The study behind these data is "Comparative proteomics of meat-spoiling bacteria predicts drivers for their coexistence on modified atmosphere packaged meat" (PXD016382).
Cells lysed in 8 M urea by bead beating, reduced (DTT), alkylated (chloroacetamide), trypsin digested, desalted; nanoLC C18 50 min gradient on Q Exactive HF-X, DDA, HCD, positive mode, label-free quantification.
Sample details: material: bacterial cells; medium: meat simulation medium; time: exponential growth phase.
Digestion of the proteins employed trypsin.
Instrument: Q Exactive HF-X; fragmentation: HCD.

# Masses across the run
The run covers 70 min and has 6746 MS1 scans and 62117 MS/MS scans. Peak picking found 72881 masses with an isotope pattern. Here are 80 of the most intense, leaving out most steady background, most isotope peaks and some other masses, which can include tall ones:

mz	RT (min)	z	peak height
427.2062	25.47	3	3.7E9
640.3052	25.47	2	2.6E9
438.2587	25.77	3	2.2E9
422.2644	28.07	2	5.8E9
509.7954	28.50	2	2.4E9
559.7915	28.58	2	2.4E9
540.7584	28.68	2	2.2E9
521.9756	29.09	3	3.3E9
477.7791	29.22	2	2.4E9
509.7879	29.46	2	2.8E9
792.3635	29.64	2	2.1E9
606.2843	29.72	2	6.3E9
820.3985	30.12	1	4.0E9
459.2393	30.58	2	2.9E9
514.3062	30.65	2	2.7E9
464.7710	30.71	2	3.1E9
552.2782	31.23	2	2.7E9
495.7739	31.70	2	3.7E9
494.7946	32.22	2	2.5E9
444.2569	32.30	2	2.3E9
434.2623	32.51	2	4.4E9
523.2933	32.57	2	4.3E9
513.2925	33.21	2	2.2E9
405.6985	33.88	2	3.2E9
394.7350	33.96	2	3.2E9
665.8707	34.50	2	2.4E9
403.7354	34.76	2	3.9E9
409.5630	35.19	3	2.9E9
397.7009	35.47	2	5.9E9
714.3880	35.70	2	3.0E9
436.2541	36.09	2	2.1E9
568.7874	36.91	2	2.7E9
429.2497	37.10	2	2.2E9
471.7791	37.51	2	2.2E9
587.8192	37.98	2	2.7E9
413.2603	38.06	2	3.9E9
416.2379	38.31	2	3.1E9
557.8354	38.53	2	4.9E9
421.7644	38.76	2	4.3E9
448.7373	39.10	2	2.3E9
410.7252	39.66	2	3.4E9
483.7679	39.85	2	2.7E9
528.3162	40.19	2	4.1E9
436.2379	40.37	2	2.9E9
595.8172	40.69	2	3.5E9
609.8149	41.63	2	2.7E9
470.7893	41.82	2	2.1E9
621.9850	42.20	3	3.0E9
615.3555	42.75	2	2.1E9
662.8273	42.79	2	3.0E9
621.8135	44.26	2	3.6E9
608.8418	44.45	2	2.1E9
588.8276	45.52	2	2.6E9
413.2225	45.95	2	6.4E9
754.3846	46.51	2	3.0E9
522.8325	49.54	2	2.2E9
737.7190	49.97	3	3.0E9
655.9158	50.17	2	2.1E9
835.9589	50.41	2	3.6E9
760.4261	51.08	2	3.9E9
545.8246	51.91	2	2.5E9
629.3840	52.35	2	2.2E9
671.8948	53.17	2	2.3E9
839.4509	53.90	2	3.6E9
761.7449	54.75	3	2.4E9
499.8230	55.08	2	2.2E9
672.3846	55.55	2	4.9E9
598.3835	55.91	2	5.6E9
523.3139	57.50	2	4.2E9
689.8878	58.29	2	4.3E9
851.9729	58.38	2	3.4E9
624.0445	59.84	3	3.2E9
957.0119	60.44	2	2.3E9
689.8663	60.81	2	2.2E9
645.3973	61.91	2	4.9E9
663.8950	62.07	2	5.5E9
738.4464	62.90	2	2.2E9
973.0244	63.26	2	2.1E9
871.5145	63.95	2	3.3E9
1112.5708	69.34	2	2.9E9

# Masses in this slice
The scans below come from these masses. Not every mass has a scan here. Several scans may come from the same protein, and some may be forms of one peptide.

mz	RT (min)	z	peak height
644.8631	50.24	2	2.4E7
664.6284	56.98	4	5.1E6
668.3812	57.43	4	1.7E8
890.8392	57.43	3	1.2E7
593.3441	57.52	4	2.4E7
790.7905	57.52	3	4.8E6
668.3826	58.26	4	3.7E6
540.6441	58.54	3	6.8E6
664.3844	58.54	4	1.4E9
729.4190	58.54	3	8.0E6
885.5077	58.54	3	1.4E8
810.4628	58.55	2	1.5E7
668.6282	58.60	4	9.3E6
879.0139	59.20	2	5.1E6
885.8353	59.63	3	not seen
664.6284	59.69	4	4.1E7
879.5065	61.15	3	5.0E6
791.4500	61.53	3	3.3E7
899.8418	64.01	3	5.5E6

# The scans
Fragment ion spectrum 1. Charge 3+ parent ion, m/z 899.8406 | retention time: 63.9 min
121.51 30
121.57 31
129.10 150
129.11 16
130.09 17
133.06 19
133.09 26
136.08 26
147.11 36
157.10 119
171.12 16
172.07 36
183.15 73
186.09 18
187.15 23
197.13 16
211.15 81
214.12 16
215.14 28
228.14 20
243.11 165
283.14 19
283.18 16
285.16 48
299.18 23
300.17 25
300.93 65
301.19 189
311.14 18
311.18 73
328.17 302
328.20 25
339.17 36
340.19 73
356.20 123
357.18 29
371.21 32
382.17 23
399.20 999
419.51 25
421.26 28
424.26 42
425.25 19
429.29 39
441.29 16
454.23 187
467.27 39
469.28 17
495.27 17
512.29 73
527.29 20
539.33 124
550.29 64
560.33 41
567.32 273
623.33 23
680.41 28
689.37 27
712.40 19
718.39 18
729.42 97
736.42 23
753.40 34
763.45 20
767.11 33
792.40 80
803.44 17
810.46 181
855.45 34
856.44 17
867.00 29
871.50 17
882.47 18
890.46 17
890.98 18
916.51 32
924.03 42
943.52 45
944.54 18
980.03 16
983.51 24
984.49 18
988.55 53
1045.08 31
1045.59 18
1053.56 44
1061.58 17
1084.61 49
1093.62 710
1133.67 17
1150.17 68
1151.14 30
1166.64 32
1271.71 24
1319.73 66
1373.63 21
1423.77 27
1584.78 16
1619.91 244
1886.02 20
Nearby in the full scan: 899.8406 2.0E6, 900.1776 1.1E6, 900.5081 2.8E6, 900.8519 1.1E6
Ions assigned: 129.10 = a1 | 130.09 = y1-NH3 | 147.11 = y1 | 157.10 = b1 | 172.07 = GN internal | 183.15 = LP-CO internal | 186.09 = NA internal | 197.13 = PV internal | 211.15 = LP internal | 214.12 = b2 | 215.14 = y4^2+ | 228.14 = NI internal | 243.11 = GNA internal | 283.18 = y3-H2O | 299.18 = NAL internal | 300.17 = a3 | 301.19 = y3 | 311.14 = b3-NH3 | 328.17 = b3 | 339.17 = LEN-H2O internal | 340.19 = PLE internal | 356.20 = GNAL internal | 357.18 = LEN internal | 371.21 = a4 | 382.17 = b4-NH3 | 399.20 = b4 | 424.26 = NIPV internal | 429.29 = y4 | 454.23 = PLEN internal | 495.27 = b5-NH3 | 512.29 = b5 | 527.29 = y9^2+ | 560.33 = y5 | 567.32 = PLENI internal | 689.37 = y6 | 712.40 = y13^2+ | 810.46 = y15^2+ | 867.00 = y16^2+ | 916.51 = y8 | 924.03 = y17^2+ | 980.03 = y18-NH3^2+ | 988.55 = y18^2+ | 1045.08 = y19^2+ | 1053.56 = y9 | 1061.58 = b10-NH3 | 1084.61 = y20-H2O^2+ | 1093.62 = y20^2+ | 1150.17 = y21^2+ | 1166.64 = y10 | 1423.77 = y13 | 1619.91 = y15
Peptide candidates: {"[Carbamyl]-IGNALPLENIPVGTVIHNIEMKPGK": "good"}
Protein: Large ribosomal subunit protein uL2 (rplB, A0A2R7ZTP0)

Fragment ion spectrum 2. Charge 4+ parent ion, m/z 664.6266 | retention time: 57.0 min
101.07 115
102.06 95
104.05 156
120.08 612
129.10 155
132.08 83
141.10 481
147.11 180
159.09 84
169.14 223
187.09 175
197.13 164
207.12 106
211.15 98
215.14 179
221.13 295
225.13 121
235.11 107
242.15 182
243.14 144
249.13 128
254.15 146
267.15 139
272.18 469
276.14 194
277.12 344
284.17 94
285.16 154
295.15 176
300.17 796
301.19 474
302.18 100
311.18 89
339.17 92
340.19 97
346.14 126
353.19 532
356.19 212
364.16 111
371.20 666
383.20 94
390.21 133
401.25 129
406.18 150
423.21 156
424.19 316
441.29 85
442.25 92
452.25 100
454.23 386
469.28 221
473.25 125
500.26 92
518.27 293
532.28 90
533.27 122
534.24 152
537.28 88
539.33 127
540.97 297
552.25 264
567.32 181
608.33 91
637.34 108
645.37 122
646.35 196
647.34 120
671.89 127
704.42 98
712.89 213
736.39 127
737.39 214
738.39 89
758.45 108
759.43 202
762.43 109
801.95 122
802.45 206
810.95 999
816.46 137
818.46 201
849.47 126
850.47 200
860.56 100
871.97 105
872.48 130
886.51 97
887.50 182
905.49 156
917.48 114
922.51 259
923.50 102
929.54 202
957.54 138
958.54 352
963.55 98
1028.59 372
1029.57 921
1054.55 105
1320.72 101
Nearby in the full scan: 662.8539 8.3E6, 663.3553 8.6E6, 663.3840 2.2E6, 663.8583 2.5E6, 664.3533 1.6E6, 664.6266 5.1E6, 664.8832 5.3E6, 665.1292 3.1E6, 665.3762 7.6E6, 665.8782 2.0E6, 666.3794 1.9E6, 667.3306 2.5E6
Ions assigned: 102.06 = immonium E | 104.05 = immonium M | 129.10 = y1-H2O | 147.11 = y1 | 254.15 = PVG internal | 267.15 = b3-H2O | 284.17 = y3-NH3 | 285.16 = b3 | 301.19 = y3 | 339.17 = b4-NH3 | 340.19 = PLE internal | 356.19 = b4 | 441.29 = a5 | 452.25 = b5-NH3 | 469.28 = b5 | 540.97 = y15^3+ | 567.32 = PLENI internal | 712.89 = y13^2+ | 762.43 = y14^2+ | 801.95 = y15-H2O^2+ | 802.45 = y7 | 810.95 = y15^2+ | 905.49 = b9-NH3 | 917.48 = y8 | 922.51 = b9 | 1054.55 = y9
Peptide candidates: {"IGNALPLENIPVGTVIHN[Deamidated]IEMKPGK": "firm"}
Protein: Large ribosomal subunit protein uL2 (rplB, A0A2R7ZTP0)

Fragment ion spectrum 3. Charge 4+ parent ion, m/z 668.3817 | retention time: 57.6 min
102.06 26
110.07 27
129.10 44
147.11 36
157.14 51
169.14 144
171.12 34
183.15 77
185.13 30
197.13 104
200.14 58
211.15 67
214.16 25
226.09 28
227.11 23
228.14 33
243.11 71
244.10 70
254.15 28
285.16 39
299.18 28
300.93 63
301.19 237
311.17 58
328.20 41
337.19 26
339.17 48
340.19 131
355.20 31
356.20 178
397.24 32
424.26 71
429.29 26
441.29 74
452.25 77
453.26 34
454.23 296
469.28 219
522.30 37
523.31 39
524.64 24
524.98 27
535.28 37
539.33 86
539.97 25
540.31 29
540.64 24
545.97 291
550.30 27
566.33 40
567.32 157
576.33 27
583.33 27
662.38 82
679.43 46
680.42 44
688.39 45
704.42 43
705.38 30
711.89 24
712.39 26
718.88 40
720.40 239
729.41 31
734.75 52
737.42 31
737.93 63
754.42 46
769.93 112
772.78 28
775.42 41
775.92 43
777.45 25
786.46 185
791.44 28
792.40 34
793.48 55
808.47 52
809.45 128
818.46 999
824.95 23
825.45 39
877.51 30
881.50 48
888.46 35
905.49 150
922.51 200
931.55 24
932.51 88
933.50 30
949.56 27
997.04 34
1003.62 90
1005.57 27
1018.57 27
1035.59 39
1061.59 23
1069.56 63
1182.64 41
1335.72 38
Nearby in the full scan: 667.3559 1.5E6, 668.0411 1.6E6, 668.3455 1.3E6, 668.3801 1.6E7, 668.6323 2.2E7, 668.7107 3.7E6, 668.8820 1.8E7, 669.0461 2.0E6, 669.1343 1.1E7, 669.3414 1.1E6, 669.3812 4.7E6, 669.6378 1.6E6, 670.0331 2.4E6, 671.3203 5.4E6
Compared with scan 2, this peptide measures about 15.02 Da heavier. Recurring here: that scan's b3, b4, b5, b9, y1 and y3. Shifted by that mass, divided by the ion's charge: that scan's y9 to 1069.56, y13^2+ to 720.40, y14^2+ to 769.93, y15^3+ to 545.97.
Ions assigned: 102.06 = immonium E | 110.07 = immonium H | 129.10 = y1-H2O | 147.11 = y1 | 157.14 = AL-CO internal | 169.14 = PV-CO internal | 171.12 = b2 | 183.15 = LP-CO internal | 185.13 = AL internal | 197.13 = PV internal | 200.14 = NI-CO internal | 211.15 = LP internal | 226.09 = EN-H2O internal | 228.14 = NI internal | 243.11 = GNA internal | 244.10 = EN internal | 254.15 = PVG internal | 285.16 = b3 | 299.18 = NAL internal | 301.19 = y3 | 328.20 = a4 | 339.17 = b4-NH3 | 340.19 = PLE internal | 355.20 = PVGT internal | 356.20 = b4 | 424.26 = NIPV internal | 429.29 = y4 | 441.29 = a5 | 452.25 = b5-NH3 | 469.28 = b5 | 535.28 = y9^2+ | 545.97 = y15^3+ | 567.32 = PLENI internal | 576.33 = y5 | 679.43 = b7 | 688.39 = y13-CH4SO^2+ | 711.89 = y13-NH3^2+ | 712.39 = y13-NH3^2+ iso1 | 720.40 = y13^2+ | 734.75 = y20^3+ | 769.93 = y14^2+ | 791.44 = b8-NH3 | 808.47 = b8 | 809.45 = y15-H2O^2+ | 818.46 = y7 | 905.49 = b9-NH3 | 922.51 = b9 | 1018.57 = b10-NH3 | 1035.59 = b10 | 1069.56 = y9 | 1182.64 = y10
Peptide candidates: {"IGNALPLENIPVGTVIHNIEM[Oxidation]KPGK": "firm"}
Protein: Large ribosomal subunit protein uL2 (rplB, A0A2R7ZTP0)

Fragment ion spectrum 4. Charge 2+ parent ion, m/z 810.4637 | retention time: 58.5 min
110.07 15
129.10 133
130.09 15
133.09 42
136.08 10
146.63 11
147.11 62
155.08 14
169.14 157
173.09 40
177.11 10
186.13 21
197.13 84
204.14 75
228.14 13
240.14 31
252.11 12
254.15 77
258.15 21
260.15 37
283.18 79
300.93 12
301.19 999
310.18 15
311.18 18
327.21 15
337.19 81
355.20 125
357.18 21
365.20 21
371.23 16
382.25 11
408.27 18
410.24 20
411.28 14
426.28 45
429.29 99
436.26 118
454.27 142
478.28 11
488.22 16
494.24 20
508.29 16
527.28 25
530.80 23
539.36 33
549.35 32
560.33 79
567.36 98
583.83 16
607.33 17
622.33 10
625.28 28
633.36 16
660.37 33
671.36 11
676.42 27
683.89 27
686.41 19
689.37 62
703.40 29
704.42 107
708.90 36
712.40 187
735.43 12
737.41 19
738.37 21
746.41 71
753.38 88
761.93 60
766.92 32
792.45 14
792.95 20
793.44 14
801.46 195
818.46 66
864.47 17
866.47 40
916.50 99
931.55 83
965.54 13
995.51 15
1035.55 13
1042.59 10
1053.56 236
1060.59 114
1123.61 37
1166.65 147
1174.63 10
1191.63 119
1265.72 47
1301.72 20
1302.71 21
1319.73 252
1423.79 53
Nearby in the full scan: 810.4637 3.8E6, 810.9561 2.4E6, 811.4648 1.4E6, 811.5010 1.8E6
Against scan 3, this peptide measures about 1050.58 Da lighter. Recurring here: that scan's y1, y3 and y4.
Ions assigned: 110.07 = immonium H | 129.10 = y1-H2O | 130.09 = y1-NH3 | 147.11 = y1 | 155.08 = PG internal | 169.14 = a2 | 186.13 = y2-H2O | 197.13 = b2 | 204.14 = y2 | 228.14 = NI internal | 240.14 = VGT-H2O internal | 252.11 = HN internal | 254.15 = b3 | 258.15 = VGT internal | 260.15 = MK internal | 283.18 = y3-H2O | 301.19 = y3 | 327.21 = a4 | 337.19 = b4-H2O | 355.20 = b4 | 365.20 = IHN internal | 371.23 = GTVI internal | 411.28 = y4-H2O | 426.28 = a5 | 429.29 = y4 | 436.26 = b5-H2O | 454.27 = b5 | 478.28 = IHNI internal | 488.22 = NIEM internal | 494.24 = HNIE internal | 527.28 = y9^2+ | 530.80 = b10^2+ | 539.36 = a6 | 549.35 = b6-H2O | 560.33 = y5 | 567.36 = b6 | 583.83 = y10^2+ | 633.36 = y11^2+ | 660.37 = b12^2+ | 671.36 = y6-H2O | 676.42 = a7 | 683.89 = y12^2+ | 686.41 = b7-H2O | 689.37 = y6 | 703.40 = y13-H2O^2+ | 704.42 = b7 | 708.90 = b13^2+ | 712.40 = y13^2+ | 737.41 = b14^2+ | 761.93 = y14^2+ | 801.46 = parent-H2O^2+ | 818.46 = b8 | 916.50 = y8 | 931.55 = b9 | 1035.55 = y9-H2O | 1042.59 = b10-H2O | 1053.56 = y9 | 1060.59 = b10 | 1166.65 = y10 | 1191.63 = b11 | 1265.72 = y11 | 1301.72 = b12-H2O | 1302.71 = b12-NH3 | 1319.73 = b12 | 1423.79 = y13
Peptide candidates: {"PVGTVIHNIEMKPGK": "firm"}
Protein: Large ribosomal subunit protein uL2 (rplB, A0A2R7ZTP0)

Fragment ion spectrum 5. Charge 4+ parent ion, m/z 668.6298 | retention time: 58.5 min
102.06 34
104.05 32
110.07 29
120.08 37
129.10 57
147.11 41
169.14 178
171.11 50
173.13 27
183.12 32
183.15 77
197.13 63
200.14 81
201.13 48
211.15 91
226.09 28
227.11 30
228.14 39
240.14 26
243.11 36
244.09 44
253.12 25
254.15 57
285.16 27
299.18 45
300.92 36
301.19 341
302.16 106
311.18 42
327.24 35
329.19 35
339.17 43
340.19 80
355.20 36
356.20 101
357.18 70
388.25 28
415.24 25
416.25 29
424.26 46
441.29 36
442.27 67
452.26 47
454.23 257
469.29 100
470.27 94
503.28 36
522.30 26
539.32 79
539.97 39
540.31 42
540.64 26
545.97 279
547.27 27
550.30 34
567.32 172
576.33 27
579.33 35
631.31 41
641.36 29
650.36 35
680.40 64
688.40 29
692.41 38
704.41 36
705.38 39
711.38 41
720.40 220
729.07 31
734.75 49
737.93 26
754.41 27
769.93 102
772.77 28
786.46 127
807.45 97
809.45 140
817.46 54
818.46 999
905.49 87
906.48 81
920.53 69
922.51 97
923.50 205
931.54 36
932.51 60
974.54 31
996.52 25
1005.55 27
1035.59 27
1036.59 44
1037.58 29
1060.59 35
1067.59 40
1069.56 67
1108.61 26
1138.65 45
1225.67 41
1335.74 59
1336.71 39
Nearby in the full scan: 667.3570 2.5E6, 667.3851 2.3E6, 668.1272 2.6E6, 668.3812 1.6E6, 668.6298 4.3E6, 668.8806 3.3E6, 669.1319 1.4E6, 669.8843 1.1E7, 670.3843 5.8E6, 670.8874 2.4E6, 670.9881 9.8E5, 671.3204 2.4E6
Ions assigned: 102.06 = immonium E | 104.05 = immonium M | 110.07 = immonium H | 129.10 = y1-H2O | 147.11 = y1 | 169.14 = PV-CO internal | 171.11 = b2 | 173.13 = TV-CO internal | 183.12 = TV-H2O internal | 183.15 = LP-CO internal | 197.13 = PV internal | 200.14 = NI-CO internal | 201.13 = TV internal | 211.15 = LP internal | 228.14 = NI internal | 243.11 = GNA internal | 254.15 = PVG internal | 285.16 = b3 | 299.18 = NAL internal | 301.19 = y3 | 339.17 = b4-NH3 | 340.19 = PLE internal | 355.20 = PVGT internal | 356.20 = b4 | 441.29 = a5 | 452.26 = b5-NH3 | 469.29 = b5 | 545.97 = y15^3+ | 576.33 = y5 | 641.36 = y11^2+ | 688.40 = y13-CH4SO^2+ | 705.38 = y6 | 720.40 = y13^2+ | 737.93 = y14-CH4SO^2+ | 769.93 = y14^2+ | 772.77 = y21^3+ | 809.45 = y15-H2O^2+ | 818.46 = y7 | 905.49 = b9-H2O | 906.48 = b9-NH3 | 923.50 = b9 | 932.51 = y17^2+ | 1036.59 = b10 | 1069.56 = y9 | 1225.67 = b23-H2O^2+
Peptide candidates: {"IGNALPLEN[Deamidated]IPVGTVIHNIEM[Oxidation]KPGK": "speculative", "IGN[Deamidated]ALPLENIPVGTVIHNIEM[Oxidation]KPGK": "speculative", "IGNALPLENIPVGTVIHNIEM[Oxidation]KPGK picked at isotope +1": "speculative"}
Protein: Large ribosomal subunit protein uL2 (rplB, A0A2R7ZTP0), if the peptide is right

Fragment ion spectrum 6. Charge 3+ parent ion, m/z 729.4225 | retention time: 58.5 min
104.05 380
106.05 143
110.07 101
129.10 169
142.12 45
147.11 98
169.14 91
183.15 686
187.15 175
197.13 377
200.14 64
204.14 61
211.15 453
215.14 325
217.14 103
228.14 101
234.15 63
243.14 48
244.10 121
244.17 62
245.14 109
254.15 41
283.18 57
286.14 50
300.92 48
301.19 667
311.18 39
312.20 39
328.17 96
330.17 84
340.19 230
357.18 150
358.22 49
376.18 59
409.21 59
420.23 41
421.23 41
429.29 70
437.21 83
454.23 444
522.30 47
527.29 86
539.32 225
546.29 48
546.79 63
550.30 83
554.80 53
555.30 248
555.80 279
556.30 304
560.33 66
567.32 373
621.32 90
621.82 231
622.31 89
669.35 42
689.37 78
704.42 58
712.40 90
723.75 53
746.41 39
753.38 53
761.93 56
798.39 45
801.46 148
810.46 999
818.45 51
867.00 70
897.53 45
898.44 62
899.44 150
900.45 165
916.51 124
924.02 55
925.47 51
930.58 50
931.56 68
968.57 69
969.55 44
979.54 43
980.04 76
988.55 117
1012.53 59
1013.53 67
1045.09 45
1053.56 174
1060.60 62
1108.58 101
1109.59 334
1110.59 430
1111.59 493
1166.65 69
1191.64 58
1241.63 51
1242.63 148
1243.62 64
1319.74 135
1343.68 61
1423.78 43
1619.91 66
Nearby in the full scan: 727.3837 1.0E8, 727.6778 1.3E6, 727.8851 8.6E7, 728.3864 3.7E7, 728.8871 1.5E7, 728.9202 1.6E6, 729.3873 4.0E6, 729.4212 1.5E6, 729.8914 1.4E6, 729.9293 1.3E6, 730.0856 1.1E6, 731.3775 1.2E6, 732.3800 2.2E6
Compared with scan 4, the neutral mass is about 566.33 Da heavier. The two peak together, so the shorter may have broken off the longer in the ion source. Shared peaks include scan 4's y5, y6, y8, y9, y9^2+, y10, y13^2+ and y14^2+. Moved by the same mass, divided by the ion's charge: that scan's y10^2+ to 867.00 (y16^2+ here).
Ions assigned: 104.05 = immonium M | 110.07 = immonium H | 129.10 = y1-H2O | 147.11 = y1 | 169.14 = PV-CO internal | 183.15 = a2 | 197.13 = PV internal | 200.14 = NI-CO internal | 204.14 = y2 | 211.15 = b2 | 215.14 = LE-CO internal | 228.14 = NI internal | 243.14 = LE internal | 244.10 = EN internal | 254.15 = PVG internal | 283.18 = y3-H2O | 301.19 = y3 | 312.20 = a3 | 340.19 = b3 | 357.18 = LEN internal | 429.29 = y4 | 437.21 = b4-NH3 | 454.23 = b4 | 527.29 = y9^2+ | 539.32 = a5 | 550.30 = b5-NH3 | 560.33 = y5 | 567.32 = b5 | 689.37 = y6 | 712.40 = y13^2+ | 723.75 = parent-NH3^3+ | 746.41 = b7-NH3 | 761.93 = y14^2+ | 801.46 = y15-H2O^2+ | 810.46 = y15^2+ | 867.00 = y16^2+ | 916.51 = y8 | 924.02 = y17^2+ | 979.54 = y18-H2O^2+ | 980.04 = y18-NH3^2+ | 988.55 = y18^2+ | 1045.09 = y19^2+ | 1053.56 = y9 | 1166.65 = y10 | 1619.91 = y15
Peptide candidates: {"PLENIPVGTVIHNIEMKPGK": "good"}
Protein: Large ribosomal subunit protein uL2 (rplB, A0A2R7ZTP0)

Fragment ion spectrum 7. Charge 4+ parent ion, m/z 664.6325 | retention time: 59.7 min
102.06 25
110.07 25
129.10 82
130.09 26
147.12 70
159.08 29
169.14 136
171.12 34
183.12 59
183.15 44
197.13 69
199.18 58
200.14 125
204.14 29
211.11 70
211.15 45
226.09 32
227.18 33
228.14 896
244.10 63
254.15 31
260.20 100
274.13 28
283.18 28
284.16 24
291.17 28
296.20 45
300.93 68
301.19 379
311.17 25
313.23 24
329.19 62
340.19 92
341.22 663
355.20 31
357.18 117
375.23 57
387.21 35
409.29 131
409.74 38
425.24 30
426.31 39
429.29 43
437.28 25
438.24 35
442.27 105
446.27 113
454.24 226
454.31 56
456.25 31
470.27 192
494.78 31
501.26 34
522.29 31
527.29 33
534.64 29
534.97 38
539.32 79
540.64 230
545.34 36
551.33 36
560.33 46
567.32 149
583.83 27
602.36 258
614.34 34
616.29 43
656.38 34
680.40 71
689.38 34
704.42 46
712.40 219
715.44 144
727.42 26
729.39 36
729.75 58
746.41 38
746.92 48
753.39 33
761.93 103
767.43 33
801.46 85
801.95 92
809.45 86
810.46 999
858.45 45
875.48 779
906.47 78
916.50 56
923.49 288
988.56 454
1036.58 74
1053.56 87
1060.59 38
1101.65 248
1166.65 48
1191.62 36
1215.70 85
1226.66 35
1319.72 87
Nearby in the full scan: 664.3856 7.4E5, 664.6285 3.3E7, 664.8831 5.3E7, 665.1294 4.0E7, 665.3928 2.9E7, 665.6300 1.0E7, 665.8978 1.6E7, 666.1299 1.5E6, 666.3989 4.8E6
Relative to scan 3, this peptide measures about 15.00 Da lighter. The peaks in common include that scan's b2, y1, y3 and y4.
Ions assigned: 102.06 = immonium E | 110.07 = immonium H | 129.10 = y1-H2O | 130.09 = y1-NH3 | 147.12 = y1 | 171.12 = b2 | 204.14 = y2 | 244.10 = GN[Deamidated]A internal | 254.15 = PVG internal | 283.18 = y3-H2O | 284.16 = y3-NH3 | 301.19 = y3 | 329.19 = a4 | 340.19 = PLE internal | 355.20 = PVGT internal | 357.18 = b4 | 429.29 = y4 | 442.27 = a5 | 454.24 = PLEN internal | 470.27 = b5 | 527.29 = y9^2+ | 539.32 = a6 | 540.64 = y15^3+ | 560.33 = y5 | 567.32 = b6 | 583.83 = y10^2+ | 680.40 = b7 | 689.38 = y6 | 712.40 = y13^2+ | 761.93 = y14^2+ | 801.46 = y15-H2O^2+ | 801.95 = y15-NH3^2+ | 809.45 = b8 | 810.46 = y15^2+ | 906.47 = b9-NH3 | 916.50 = y8 | 923.49 = b9 | 1036.58 = b10 | 1053.56 = y9 | 1166.65 = y10
Peptide candidates: {"IGN[Deamidated]ALPLENIPVGTVIHNIEMKPGK": "good"}
Protein: Large ribosomal subunit protein uL2 (rplB, A0A2R7ZTP0)

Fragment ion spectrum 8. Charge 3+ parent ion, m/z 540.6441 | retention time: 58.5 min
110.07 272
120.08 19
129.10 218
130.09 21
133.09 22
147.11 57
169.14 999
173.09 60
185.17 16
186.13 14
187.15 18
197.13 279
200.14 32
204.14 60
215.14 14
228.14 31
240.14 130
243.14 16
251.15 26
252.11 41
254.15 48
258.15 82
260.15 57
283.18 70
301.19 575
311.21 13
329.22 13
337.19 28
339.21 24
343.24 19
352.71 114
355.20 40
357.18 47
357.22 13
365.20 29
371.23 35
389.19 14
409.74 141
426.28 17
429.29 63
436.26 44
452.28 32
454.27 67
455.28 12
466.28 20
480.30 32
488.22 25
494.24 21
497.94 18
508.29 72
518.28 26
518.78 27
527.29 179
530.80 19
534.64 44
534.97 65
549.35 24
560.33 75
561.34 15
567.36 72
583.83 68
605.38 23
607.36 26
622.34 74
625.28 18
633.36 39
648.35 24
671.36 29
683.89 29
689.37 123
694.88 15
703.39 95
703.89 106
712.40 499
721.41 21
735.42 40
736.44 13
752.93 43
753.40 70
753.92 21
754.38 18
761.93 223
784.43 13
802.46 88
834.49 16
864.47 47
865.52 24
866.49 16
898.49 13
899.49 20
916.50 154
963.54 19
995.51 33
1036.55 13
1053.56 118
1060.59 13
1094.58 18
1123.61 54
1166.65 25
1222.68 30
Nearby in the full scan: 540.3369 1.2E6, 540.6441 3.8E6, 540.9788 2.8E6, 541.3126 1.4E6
Same neutral mass as scan 4, in a different charge state and at about the same time. The peaks in common include that scan's y9, y9^2+, y10, y10^2+, y11^2+, y12^2+, y13^2+ and y14^2+.
Ions assigned: 110.07 = immonium H | 129.10 = y1-H2O | 130.09 = y1-NH3 | 147.11 = y1 | 169.14 = a2 | 186.13 = y2-H2O | 197.13 = b2 | 200.14 = NI-CO internal | 204.14 = y2 | 215.14 = IE-CO internal | 228.14 = NI internal | 240.14 = VGT-H2O internal | 243.14 = IE internal | 251.15 = IH internal | 252.11 = HN internal | 254.15 = b3 | 258.15 = VGT internal | 260.15 = MK internal | 283.18 = y3-H2O | 301.19 = y3 | 337.19 = b4-H2O | 352.71 = b7^2+ | 355.20 = b4 | 357.22 = VGTV internal | 365.20 = IHN internal | 371.23 = GTVI internal | 389.19 = EMK internal | 409.74 = b8^2+ | 426.28 = a5 | 429.29 = y4 | 436.26 = b5-H2O | 454.27 = b5 | 466.28 = b9^2+ | 488.22 = NIEM internal | 494.24 = HNIE internal | 508.29 = y14^3+ | 518.28 = y9-H2O^2+ | 518.78 = y9-NH3^2+ | 527.29 = y9^2+ | 530.80 = b10^2+ | 534.64 = parent-H2O^3+ | 534.97 = parent-NH3^3+ | 549.35 = b6-H2O | 560.33 = y5 | 567.36 = b6 | 583.83 = y10^2+ | 633.36 = y11^2+ | 671.36 = y6-H2O | 683.89 = y12^2+ | 689.37 = y6 | 703.39 = y13-H2O^2+ | 703.89 = y13-NH3^2+ | 712.40 = y13^2+ | 752.93 = y14-H2O^2+ | 761.93 = y14^2+ | 802.46 = y7 | 898.49 = y8-H2O | 899.49 = y8-NH3 | 916.50 = y8 | 1053.56 = y9 | 1060.59 = b10 | 1166.65 = y10
Peptide candidates: {"PVGTVIHNIEMKPGK": "firm"}
Protein: Large ribosomal subunit protein uL2 (rplB, A0A2R7ZTP0)

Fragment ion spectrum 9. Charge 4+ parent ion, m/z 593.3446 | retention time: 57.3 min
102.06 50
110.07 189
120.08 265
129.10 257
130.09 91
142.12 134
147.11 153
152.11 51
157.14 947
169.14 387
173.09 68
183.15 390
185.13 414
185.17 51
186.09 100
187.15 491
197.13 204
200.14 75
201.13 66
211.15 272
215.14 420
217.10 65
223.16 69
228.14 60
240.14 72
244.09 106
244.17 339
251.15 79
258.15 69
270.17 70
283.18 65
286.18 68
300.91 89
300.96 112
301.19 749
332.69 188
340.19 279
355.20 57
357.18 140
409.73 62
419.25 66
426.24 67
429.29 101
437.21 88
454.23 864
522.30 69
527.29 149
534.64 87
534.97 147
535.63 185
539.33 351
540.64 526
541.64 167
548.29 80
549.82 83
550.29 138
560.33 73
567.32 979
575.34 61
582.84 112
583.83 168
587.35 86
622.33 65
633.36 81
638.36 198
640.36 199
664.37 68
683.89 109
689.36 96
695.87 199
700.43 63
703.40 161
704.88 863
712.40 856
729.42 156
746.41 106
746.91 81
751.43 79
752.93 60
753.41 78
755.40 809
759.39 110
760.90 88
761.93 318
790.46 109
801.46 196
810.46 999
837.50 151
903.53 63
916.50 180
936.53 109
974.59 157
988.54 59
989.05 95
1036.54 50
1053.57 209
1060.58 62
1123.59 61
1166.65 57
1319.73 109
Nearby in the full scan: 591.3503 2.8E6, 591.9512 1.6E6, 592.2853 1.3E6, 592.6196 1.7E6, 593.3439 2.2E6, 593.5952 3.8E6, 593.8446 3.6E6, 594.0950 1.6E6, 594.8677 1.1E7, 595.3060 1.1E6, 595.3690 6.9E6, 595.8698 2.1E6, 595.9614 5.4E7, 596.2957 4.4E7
Relative to scan 6, the neutral mass is about 184.10 Da heavier. Shared peaks include scan 6's y8, y9, y9^2+, y10, y13^2+, y14^2+, y15^2+ and y18^2+. Moved by the same mass: scan 6's b5 to 751.43 (b7 here).
Ions assigned: 102.06 = immonium E | 110.07 = immonium H | 129.10 = y1-H2O | 130.09 = y1-NH3 | 147.11 = y1 | 157.14 = a2 | 185.13 = b2 | 240.14 = VGT-H2O internal | 258.15 = VGT internal | 283.18 = y3-H2O | 301.19 = y3 | 340.19 = PLE internal | 355.20 = PVGT internal | 357.18 = LEN internal | 429.29 = y4 | 454.23 = PLEN internal | 527.29 = y9^2+ | 540.64 = y15^3+ | 560.33 = y5 | 567.32 = PLENI internal | 583.83 = y10^2+ | 633.36 = y11^2+ | 638.36 = b6 | 664.37 = PLENIP internal | 683.89 = y12^2+ | 703.40 = y13-H2O^2+ | 712.40 = y13^2+ | 729.42 = y20^3+ | 751.43 = b7 | 752.93 = y14-H2O^2+ | 753.41 = y14-NH3^2+ | 761.93 = y14^2+ | 801.46 = y15-H2O^2+ | 810.46 = y15^2+ | 916.50 = y8 | 988.54 = y18^2+ | 989.05 = y18^2+ iso1 | 1036.54 = y9-NH3 | 1053.57 = y9 | 1166.65 = y10
Peptide candidates: {"ALPLENIPVGTVIHNIEMKPGK": "firm"}
Protein: Large ribosomal subunit protein uL2 (rplB, A0A2R7ZTP0)

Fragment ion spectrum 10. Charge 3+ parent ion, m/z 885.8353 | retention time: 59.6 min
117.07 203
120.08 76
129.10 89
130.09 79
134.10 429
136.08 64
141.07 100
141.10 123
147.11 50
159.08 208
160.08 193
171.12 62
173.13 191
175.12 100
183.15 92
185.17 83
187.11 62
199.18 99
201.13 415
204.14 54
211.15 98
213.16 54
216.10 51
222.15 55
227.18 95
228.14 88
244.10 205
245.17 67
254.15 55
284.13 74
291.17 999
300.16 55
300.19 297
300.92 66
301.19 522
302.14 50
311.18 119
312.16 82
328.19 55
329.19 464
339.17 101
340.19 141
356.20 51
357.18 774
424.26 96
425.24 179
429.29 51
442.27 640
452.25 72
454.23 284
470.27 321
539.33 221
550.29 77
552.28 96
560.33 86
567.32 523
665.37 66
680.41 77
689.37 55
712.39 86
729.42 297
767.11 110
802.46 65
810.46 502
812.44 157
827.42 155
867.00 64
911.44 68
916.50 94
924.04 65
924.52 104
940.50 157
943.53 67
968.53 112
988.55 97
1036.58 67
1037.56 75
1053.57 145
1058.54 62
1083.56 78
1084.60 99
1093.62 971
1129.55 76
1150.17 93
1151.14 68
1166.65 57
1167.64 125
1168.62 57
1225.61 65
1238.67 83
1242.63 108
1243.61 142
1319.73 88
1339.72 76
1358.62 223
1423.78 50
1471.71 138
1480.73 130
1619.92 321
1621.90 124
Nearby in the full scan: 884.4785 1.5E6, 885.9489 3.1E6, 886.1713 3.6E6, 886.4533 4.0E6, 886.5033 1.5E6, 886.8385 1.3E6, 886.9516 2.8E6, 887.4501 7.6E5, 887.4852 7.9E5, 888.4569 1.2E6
Same neutral mass as scan 2, at another charge, but 3 min later. A modification may sit on another residue here, which would move the fragments between the two sites. Recurring here: scan 2's y1, y3 and y7.
Ions assigned: 129.10 = y1-H2O | 130.09 = y1-NH3 | 147.11 = y1 | 171.12 = b2 | 187.11 = y2-NH3 | 204.14 = y2 | 244.10 = GN[Deamidated]A internal | 254.15 = PVG internal | 300.16 = N[Deamidated]AL internal | 301.19 = y3 | 329.19 = a4 | 339.17 = b4-H2O | 340.19 = PLE internal | 357.18 = b4 | 424.26 = NIPV internal | 429.29 = y4 | 442.27 = a5 | 452.25 = b5-H2O | 454.23 = PLEN internal | 470.27 = b5 | 539.33 = a6 | 550.29 = b6-NH3 | 560.33 = y5 | 567.32 = b6 | 680.41 = b7 | 689.37 = y6 | 802.46 = y7 | 810.46 = y15^2+ | 867.00 = y16^2+ | 916.50 = y8 | 988.55 = y18^2+ | 1036.58 = b10 | 1053.57 = y9 | 1084.60 = y20-H2O^2+ | 1093.62 = y20^2+ | 1150.17 = y21^2+ | 1166.65 = y10 | 1423.78 = y13 | 1619.92 = y15
Peptide candidates: {"IGN[Deamidated]ALPLENIPVGTVIHNIEMKPGK": "firm"}
Protein: Large ribosomal subunit protein uL2 (rplB, A0A2R7ZTP0)

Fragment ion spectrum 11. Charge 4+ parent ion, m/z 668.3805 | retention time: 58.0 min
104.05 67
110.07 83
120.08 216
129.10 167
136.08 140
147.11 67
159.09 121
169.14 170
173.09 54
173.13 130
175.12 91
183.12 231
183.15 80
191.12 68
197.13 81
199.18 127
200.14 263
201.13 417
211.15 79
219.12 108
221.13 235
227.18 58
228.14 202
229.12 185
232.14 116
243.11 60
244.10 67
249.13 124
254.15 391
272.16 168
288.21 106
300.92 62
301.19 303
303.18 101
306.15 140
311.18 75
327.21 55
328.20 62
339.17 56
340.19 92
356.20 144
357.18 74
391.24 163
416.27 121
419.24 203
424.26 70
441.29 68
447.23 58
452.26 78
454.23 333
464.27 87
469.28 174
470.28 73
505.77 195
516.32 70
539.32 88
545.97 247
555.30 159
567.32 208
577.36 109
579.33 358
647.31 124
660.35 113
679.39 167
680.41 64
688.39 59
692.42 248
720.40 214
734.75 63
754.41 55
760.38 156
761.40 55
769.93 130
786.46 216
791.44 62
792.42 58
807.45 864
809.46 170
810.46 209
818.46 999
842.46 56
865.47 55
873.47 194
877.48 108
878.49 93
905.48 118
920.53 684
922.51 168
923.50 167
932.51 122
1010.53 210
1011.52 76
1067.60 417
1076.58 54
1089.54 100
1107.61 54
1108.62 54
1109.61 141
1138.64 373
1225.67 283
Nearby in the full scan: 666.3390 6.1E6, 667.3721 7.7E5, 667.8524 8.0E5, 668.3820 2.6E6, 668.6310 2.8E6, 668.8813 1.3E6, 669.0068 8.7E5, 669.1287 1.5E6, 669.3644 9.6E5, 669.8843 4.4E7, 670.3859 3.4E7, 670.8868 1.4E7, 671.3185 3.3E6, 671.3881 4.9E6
Same precursor as scan 3 and at about the same time. Shared peaks include that scan's b9, y1, y3, y7, y13^2+, y14^2+, y15^3+ and y20^3+.
Ions assigned: 104.05 = immonium M | 110.07 = immonium H | 129.10 = y1-H2O | 147.11 = y1 | 243.11 = GNA internal | 254.15 = PVG internal | 301.19 = y3 | 339.17 = b4-NH3 | 340.19 = PLE internal | 356.20 = b4 | 357.18 = LEN internal | 424.26 = NIPV internal | 441.29 = a5 | 452.26 = b5-NH3 | 454.23 = PLEN internal | 464.27 = VIHN internal | 469.28 = b5 | 545.97 = y15^3+ | 567.32 = PLENI internal | 720.40 = y13^2+ | 734.75 = y20^3+ | 769.93 = y14^2+ | 791.44 = b8-NH3 | 809.46 = y15-H2O^2+ | 818.46 = y7 | 905.48 = b9-NH3 | 922.51 = b9 | 923.50 = y17-NH3^2+ | 1225.67 = b23-NH3^2+
Peptide candidates: {"IGNALPLENIPVGTVIHNIEM[Oxidation]KPGK": "good"}
Protein: Large ribosomal subunit protein uL2 (rplB, A0A2R7ZTP0)

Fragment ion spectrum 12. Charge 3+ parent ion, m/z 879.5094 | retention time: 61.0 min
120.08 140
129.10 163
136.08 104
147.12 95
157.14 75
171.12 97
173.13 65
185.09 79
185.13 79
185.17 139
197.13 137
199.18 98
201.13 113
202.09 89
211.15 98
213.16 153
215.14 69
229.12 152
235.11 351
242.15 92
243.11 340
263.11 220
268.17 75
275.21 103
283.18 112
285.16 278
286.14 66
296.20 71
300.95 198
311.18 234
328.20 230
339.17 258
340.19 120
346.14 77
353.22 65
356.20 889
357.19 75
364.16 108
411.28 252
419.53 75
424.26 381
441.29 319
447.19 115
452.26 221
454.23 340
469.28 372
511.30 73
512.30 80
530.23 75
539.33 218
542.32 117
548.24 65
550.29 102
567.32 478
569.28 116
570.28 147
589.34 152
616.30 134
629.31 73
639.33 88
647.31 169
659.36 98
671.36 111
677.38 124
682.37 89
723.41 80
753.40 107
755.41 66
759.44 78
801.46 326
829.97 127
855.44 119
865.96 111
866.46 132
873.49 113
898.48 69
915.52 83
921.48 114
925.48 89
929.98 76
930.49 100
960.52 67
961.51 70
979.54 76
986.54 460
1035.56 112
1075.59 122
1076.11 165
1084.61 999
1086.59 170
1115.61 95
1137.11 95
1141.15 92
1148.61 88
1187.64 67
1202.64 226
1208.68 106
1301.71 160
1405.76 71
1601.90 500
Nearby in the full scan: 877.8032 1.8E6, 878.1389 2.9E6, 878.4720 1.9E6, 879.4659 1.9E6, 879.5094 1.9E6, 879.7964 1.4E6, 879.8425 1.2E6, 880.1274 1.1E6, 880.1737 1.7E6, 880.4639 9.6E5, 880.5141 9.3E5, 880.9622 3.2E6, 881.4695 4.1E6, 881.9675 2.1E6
Ions assigned: -
Peptide candidates: unknown

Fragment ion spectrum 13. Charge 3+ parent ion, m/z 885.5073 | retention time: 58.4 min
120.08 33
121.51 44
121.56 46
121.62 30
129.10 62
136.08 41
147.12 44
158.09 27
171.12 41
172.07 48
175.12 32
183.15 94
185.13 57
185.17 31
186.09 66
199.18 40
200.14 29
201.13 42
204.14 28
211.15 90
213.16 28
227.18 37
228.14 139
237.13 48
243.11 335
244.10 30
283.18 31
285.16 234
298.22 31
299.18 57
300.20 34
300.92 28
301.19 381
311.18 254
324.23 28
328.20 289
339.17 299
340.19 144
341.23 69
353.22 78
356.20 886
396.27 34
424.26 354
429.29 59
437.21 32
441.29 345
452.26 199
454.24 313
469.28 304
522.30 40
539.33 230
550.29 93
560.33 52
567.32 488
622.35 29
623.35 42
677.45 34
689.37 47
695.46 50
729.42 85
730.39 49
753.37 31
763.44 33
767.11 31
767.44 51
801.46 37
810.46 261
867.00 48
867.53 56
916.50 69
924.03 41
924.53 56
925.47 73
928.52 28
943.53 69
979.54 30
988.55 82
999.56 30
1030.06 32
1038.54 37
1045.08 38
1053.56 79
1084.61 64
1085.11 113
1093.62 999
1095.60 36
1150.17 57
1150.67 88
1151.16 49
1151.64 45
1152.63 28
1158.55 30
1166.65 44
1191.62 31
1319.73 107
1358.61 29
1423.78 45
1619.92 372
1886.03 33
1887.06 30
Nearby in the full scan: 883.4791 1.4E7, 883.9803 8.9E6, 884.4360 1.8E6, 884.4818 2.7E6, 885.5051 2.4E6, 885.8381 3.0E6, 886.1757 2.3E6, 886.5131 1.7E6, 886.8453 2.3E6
Relative to scan 2, this peptide measures about 0.98 Da lighter. The peaks in common include that scan's b3, b4, b5, y1 and y3. Shifted by that mass, divided by the ion's charge: scan 2's y8 to 916.50, y9 to 1053.56, y15^2+ to 810.46.
Ions assigned: 129.10 = y1-H2O | 147.12 = y1 | 158.09 = NA-CO internal | 171.12 = b2 | 172.07 = GN internal | 183.15 = LP-CO internal | 185.13 = AL internal | 185.17 = VI-CO internal | 186.09 = NA internal | 200.14 = NI-CO internal | 201.13 = TV internal | 204.14 = y2 | 211.15 = LP internal | 213.16 = VI internal | 228.14 = NI internal | 243.11 = GNA internal | 244.10 = EN internal | 283.18 = y3-H2O | 285.16 = b3 | 299.18 = NAL internal | 301.19 = y3 | 324.23 = LPL internal | 328.20 = a4 | 339.17 = b4-NH3 | 340.19 = PLE internal | 356.20 = b4 | 424.26 = NIPV internal | 429.29 = y4 | 441.29 = a5 | 452.26 = b5-NH3 | 454.24 = PLEN internal | 469.28 = b5 | 560.33 = y5 | 567.32 = PLENI internal | 689.37 = y6 | 801.46 = y15-H2O^2+ | 810.46 = y15^2+ | 867.00 = y16^2+ | 916.50 = y8 | 924.03 = y17^2+ | 924.53 = y17^2+ iso1 | 979.54 = y18-H2O^2+ | 988.55 = y18^2+ | 1045.08 = y19^2+ | 1053.56 = y9 | 1084.61 = y20-H2O^2+ | 1085.11 = y20-NH3^2+ | 1093.62 = y20^2+ | 1166.65 = y10 | 1423.78 = y13 | 1619.92 = y15
Peptide candidates: {"IGNALPLENIPVGTVIHNIEMKPGK": "firm"}
Protein: Large ribosomal subunit protein uL2 (rplB, A0A2R7ZTP0)

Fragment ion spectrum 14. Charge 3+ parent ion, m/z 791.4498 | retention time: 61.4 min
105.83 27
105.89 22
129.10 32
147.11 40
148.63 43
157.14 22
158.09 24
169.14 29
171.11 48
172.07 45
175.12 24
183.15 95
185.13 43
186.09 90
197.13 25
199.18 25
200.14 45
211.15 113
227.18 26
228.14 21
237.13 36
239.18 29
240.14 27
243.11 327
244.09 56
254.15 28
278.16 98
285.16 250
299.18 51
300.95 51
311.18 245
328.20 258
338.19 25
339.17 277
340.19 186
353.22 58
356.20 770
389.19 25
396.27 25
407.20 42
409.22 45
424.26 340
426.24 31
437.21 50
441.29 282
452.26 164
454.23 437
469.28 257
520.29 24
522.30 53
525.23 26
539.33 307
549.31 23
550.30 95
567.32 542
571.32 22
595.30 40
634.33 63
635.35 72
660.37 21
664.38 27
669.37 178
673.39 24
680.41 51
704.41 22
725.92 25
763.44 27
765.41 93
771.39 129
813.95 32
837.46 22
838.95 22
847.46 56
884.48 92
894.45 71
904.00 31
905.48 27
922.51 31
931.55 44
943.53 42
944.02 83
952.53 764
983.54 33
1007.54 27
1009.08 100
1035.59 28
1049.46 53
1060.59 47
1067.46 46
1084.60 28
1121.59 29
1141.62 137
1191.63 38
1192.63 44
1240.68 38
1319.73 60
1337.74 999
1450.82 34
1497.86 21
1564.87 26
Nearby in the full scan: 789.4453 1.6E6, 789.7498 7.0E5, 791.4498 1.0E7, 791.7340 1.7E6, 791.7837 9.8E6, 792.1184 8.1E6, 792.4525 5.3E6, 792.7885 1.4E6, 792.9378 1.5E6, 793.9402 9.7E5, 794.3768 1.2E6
Against scan 13, the neutral mass is about 282.17 Da lighter. Shared peaks include that scan's b2, b3, b4, b5 and y1. Moved by the same mass: scan 13's y5 to 278.16 (y2 here), y6 to 407.20 (y3 here), y8 to 634.33 (y5 here), y9 to 771.39 (y6 here), y10 to 884.48 (y7 here).
Ions assigned: 129.10 = y1-H2O | 147.11 = y1 | 157.14 = AL-CO internal | 158.09 = NA-CO internal | 169.14 = PV-CO internal | 171.11 = b2 | 172.07 = GN internal | 183.15 = LP-CO internal | 185.13 = AL internal | 186.09 = NA internal | 197.13 = PV internal | 200.14 = NI-CO internal | 211.15 = LP internal | 228.14 = NI internal | 243.11 = GNA internal | 244.09 = EN internal | 254.15 = PVG internal | 278.16 = y2 | 285.16 = b3 | 299.18 = NAL internal | 328.20 = a4 | 338.19 = b4-H2O | 339.17 = b4-NH3 | 340.19 = PLE internal | 356.20 = b4 | 389.19 = y3-H2O | 407.20 = y3 | 424.26 = NIPV internal | 441.29 = a5 | 452.26 = b5-NH3 | 454.23 = PLEN internal | 469.28 = b5 | 520.29 = y4 | 549.31 = b6-NH3 | 567.32 = PLENI internal | 571.32 = y10^2+ | 634.33 = y5 | 660.37 = y12-H2O^2+ | 664.38 = PLENIP internal | 669.37 = y12^2+ | 725.92 = y13^2+ | 771.39 = y6 | 838.95 = y15-NH3^2+ | 847.46 = y15^2+ | 884.48 = y7 | 904.00 = y16^2+ | 905.48 = b9-NH3 | 922.51 = b9 | 943.53 = y17-H2O^2+ | 944.02 = y17-NH3^2+ | 952.53 = y17^2+ | 983.54 = y8 | 1009.08 = y18^2+ | 1035.59 = b10 | 1084.60 = y9 | 1141.62 = y10 | 1240.68 = y11 | 1319.73 = y12-H2O | 1337.74 = y12 | 1450.82 = y13 | 1564.87 = y14
Peptide candidates: {"IGNALPLENIPVGTVIHNIEMK": "firm"}
Protein: Large ribosomal subunit protein uL2 (rplB, A0A2R7ZTP0)

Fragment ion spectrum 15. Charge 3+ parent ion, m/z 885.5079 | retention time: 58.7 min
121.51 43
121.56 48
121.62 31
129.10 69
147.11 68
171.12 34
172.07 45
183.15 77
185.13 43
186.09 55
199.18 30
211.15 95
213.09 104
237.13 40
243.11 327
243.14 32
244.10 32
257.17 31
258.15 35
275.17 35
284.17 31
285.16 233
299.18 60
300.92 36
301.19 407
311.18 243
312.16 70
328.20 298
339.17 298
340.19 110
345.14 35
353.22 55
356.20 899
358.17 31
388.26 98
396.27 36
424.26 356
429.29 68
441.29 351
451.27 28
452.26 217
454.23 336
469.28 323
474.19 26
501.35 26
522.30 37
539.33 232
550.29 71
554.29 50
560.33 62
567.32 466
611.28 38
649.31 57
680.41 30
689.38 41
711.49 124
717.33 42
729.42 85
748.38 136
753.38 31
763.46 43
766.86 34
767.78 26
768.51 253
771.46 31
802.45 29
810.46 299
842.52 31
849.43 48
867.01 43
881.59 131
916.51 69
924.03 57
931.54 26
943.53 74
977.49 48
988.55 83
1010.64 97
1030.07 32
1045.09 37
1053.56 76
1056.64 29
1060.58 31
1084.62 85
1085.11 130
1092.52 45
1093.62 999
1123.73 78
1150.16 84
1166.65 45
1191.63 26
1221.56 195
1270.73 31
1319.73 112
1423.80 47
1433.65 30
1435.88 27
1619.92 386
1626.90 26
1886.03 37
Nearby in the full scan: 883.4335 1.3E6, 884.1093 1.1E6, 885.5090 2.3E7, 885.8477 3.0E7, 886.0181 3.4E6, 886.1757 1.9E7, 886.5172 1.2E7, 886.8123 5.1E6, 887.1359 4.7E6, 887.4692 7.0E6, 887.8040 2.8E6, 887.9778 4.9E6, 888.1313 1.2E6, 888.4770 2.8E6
The same precursor as scan 13 and at about the same time. Recurring here: that scan's y13, y15, y15^2+, y16^2+, y17^2+, y18^2+, y19^2+ and y20^2+.
Ions assigned: 129.10 = y1-H2O | 147.11 = y1 | 171.12 = b2 | 172.07 = GN internal | 183.15 = LP-CO internal | 185.13 = AL internal | 186.09 = NA internal | 211.15 = LP internal | 243.11 = GNA internal | 243.14 = LE internal | 244.10 = EN internal | 257.17 = a3 | 258.15 = VGT internal | 284.17 = y3-NH3 | 285.16 = b3 | 299.18 = NAL internal | 301.19 = y3 | 328.20 = a4 | 339.17 = b4-NH3 | 340.19 = PLE internal | 356.20 = b4 | 424.26 = NIPV internal | 429.29 = y4 | 441.29 = a5 | 451.27 = b5-H2O | 452.26 = b5-NH3 | 454.23 = PLEN internal | 469.28 = b5 | 560.33 = y5 | 567.32 = PLENI internal | 689.38 = y6 | 810.46 = y15^2+ | 867.01 = y16^2+ | 916.51 = y8 | 924.03 = y17^2+ | 988.55 = y18^2+ | 1045.09 = y19^2+ | 1053.56 = y9 | 1084.62 = y20-H2O^2+ | 1085.11 = y20-NH3^2+ | 1093.62 = y20^2+ | 1150.16 = y21^2+ | 1166.65 = y10 | 1270.73 = b13-H2O | 1423.80 = y13 | 1619.92 = y15
Peptide candidates: {"IGNALPLENIPVGTVIHNIEMKPGK": "firm"}
Protein: Large ribosomal subunit protein uL2 (rplB, A0A2R7ZTP0)

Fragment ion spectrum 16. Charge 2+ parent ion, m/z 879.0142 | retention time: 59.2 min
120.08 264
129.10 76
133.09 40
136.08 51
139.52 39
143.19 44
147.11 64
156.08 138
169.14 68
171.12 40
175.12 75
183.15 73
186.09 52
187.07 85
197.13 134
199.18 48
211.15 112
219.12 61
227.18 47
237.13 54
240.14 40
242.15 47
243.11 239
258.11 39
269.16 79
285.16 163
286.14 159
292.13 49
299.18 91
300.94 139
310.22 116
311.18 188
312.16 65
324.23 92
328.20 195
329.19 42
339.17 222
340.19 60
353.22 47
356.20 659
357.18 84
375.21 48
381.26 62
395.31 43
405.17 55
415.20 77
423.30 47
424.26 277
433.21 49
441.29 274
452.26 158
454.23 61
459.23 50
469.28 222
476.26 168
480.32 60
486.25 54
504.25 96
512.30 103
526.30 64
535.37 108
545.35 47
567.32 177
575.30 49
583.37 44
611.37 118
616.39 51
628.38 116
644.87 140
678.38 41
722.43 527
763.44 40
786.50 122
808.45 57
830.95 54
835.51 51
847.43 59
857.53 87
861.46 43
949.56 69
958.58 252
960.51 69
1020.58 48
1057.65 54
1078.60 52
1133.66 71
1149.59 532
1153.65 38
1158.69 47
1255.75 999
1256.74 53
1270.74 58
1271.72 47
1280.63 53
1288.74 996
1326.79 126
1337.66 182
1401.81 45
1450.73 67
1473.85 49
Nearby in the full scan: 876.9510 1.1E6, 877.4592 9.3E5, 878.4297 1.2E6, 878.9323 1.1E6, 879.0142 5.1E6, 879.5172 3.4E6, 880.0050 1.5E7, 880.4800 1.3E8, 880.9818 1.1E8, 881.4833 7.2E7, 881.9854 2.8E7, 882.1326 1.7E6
Against scan 14, the neutral mass is about 615.31 Da lighter. The peaks in common include that scan's b2, b3, b4 and b5. Shifted by that mass: scan 14's y6 to 156.08 (y1 here), y7 to 269.16 (y2 here), y10 to 526.30 (y5 here), y12 to 722.43 (y7 here), y13 to 835.51 (y8 here).
Ions assigned: 156.08 = y1 | 171.12 = b2 | 243.11 = GNA internal | 269.16 = y2 | 285.16 = b3 | 299.18 = NAL internal | 310.22 = IPV internal | 324.23 = LPL internal | 328.20 = a4 | 339.17 = b4-NH3 | 356.20 = b4 | 357.18 = LEN internal | 424.26 = NIPV internal | 441.29 = a5 | 452.26 = b5-NH3 | 469.28 = b5 | 526.30 = y5 | 567.32 = PLENI internal | 644.87 = y12^2+ | 722.43 = y7 | 835.51 = y8 | 949.56 = y9 | 1078.60 = y10 | 1270.74 = b13-H2O | 1271.72 = b13-NH3 | 1288.74 = b13
Peptide candidates: {"IGNALPLENIPVGTVIH": "firm"}
Protein: Large ribosomal subunit protein uL2 (rplB, A0A2R7ZTP0)

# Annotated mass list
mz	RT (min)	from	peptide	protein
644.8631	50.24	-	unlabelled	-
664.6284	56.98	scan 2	IGNALPLENIPVGTVIHN[Deamidated]IEMKPGK	rplB
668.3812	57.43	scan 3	IGNALPLENIPVGTVIHNIEM[Oxidation]KPGK	rplB
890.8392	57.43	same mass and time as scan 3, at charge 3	IGNALPLENIPVGTVIHNIEM[Oxidation]KPGK	rplB
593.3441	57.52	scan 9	ALPLENIPVGTVIHNIEMKPGK	rplB
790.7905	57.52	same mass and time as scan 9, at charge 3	ALPLENIPVGTVIHNIEMKPGK	rplB
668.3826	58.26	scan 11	IGNALPLENIPVGTVIHNIEM[Oxidation]KPGK	rplB
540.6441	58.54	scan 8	PVGTVIHNIEMKPGK	rplB
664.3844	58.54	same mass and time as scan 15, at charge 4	IGNALPLENIPVGTVIHNIEMKPGK	rplB
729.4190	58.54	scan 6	PLENIPVGTVIHNIEMKPGK	rplB
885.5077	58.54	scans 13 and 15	IGNALPLENIPVGTVIHNIEMKPGK	rplB
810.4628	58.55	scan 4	PVGTVIHNIEMKPGK	rplB
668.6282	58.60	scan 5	IGNALPLEN[Deamidated]IPVGTVIHNIEM[Oxidation]KPGK (only a guess)	rplB, if the peptide is right
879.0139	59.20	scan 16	IGNALPLENIPVGTVIH	rplB
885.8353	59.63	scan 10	IGN[Deamidated]ALPLENIPVGTVIHNIEMKPGK	rplB
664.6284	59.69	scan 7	IGN[Deamidated]ALPLENIPVGTVIHNIEMKPGK	rplB
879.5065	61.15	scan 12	unlabelled	-
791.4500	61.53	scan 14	IGNALPLENIPVGTVIHNIEMK	rplB
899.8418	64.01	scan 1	[Carbamyl]-IGNALPLENIPVGTVIHNIEMKPGK	rplB

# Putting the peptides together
- Scans 1, 2, 3, 4, 6, 7, 8, 9, 10, 11, 13, 14, 15 and 16: 6 peptides of Large ribosomal subunit protein uL2 (rplB, A0A2R7ZTP0). These scans cover residues 126-150 of its 277 residues. Scan 5 may belong here too.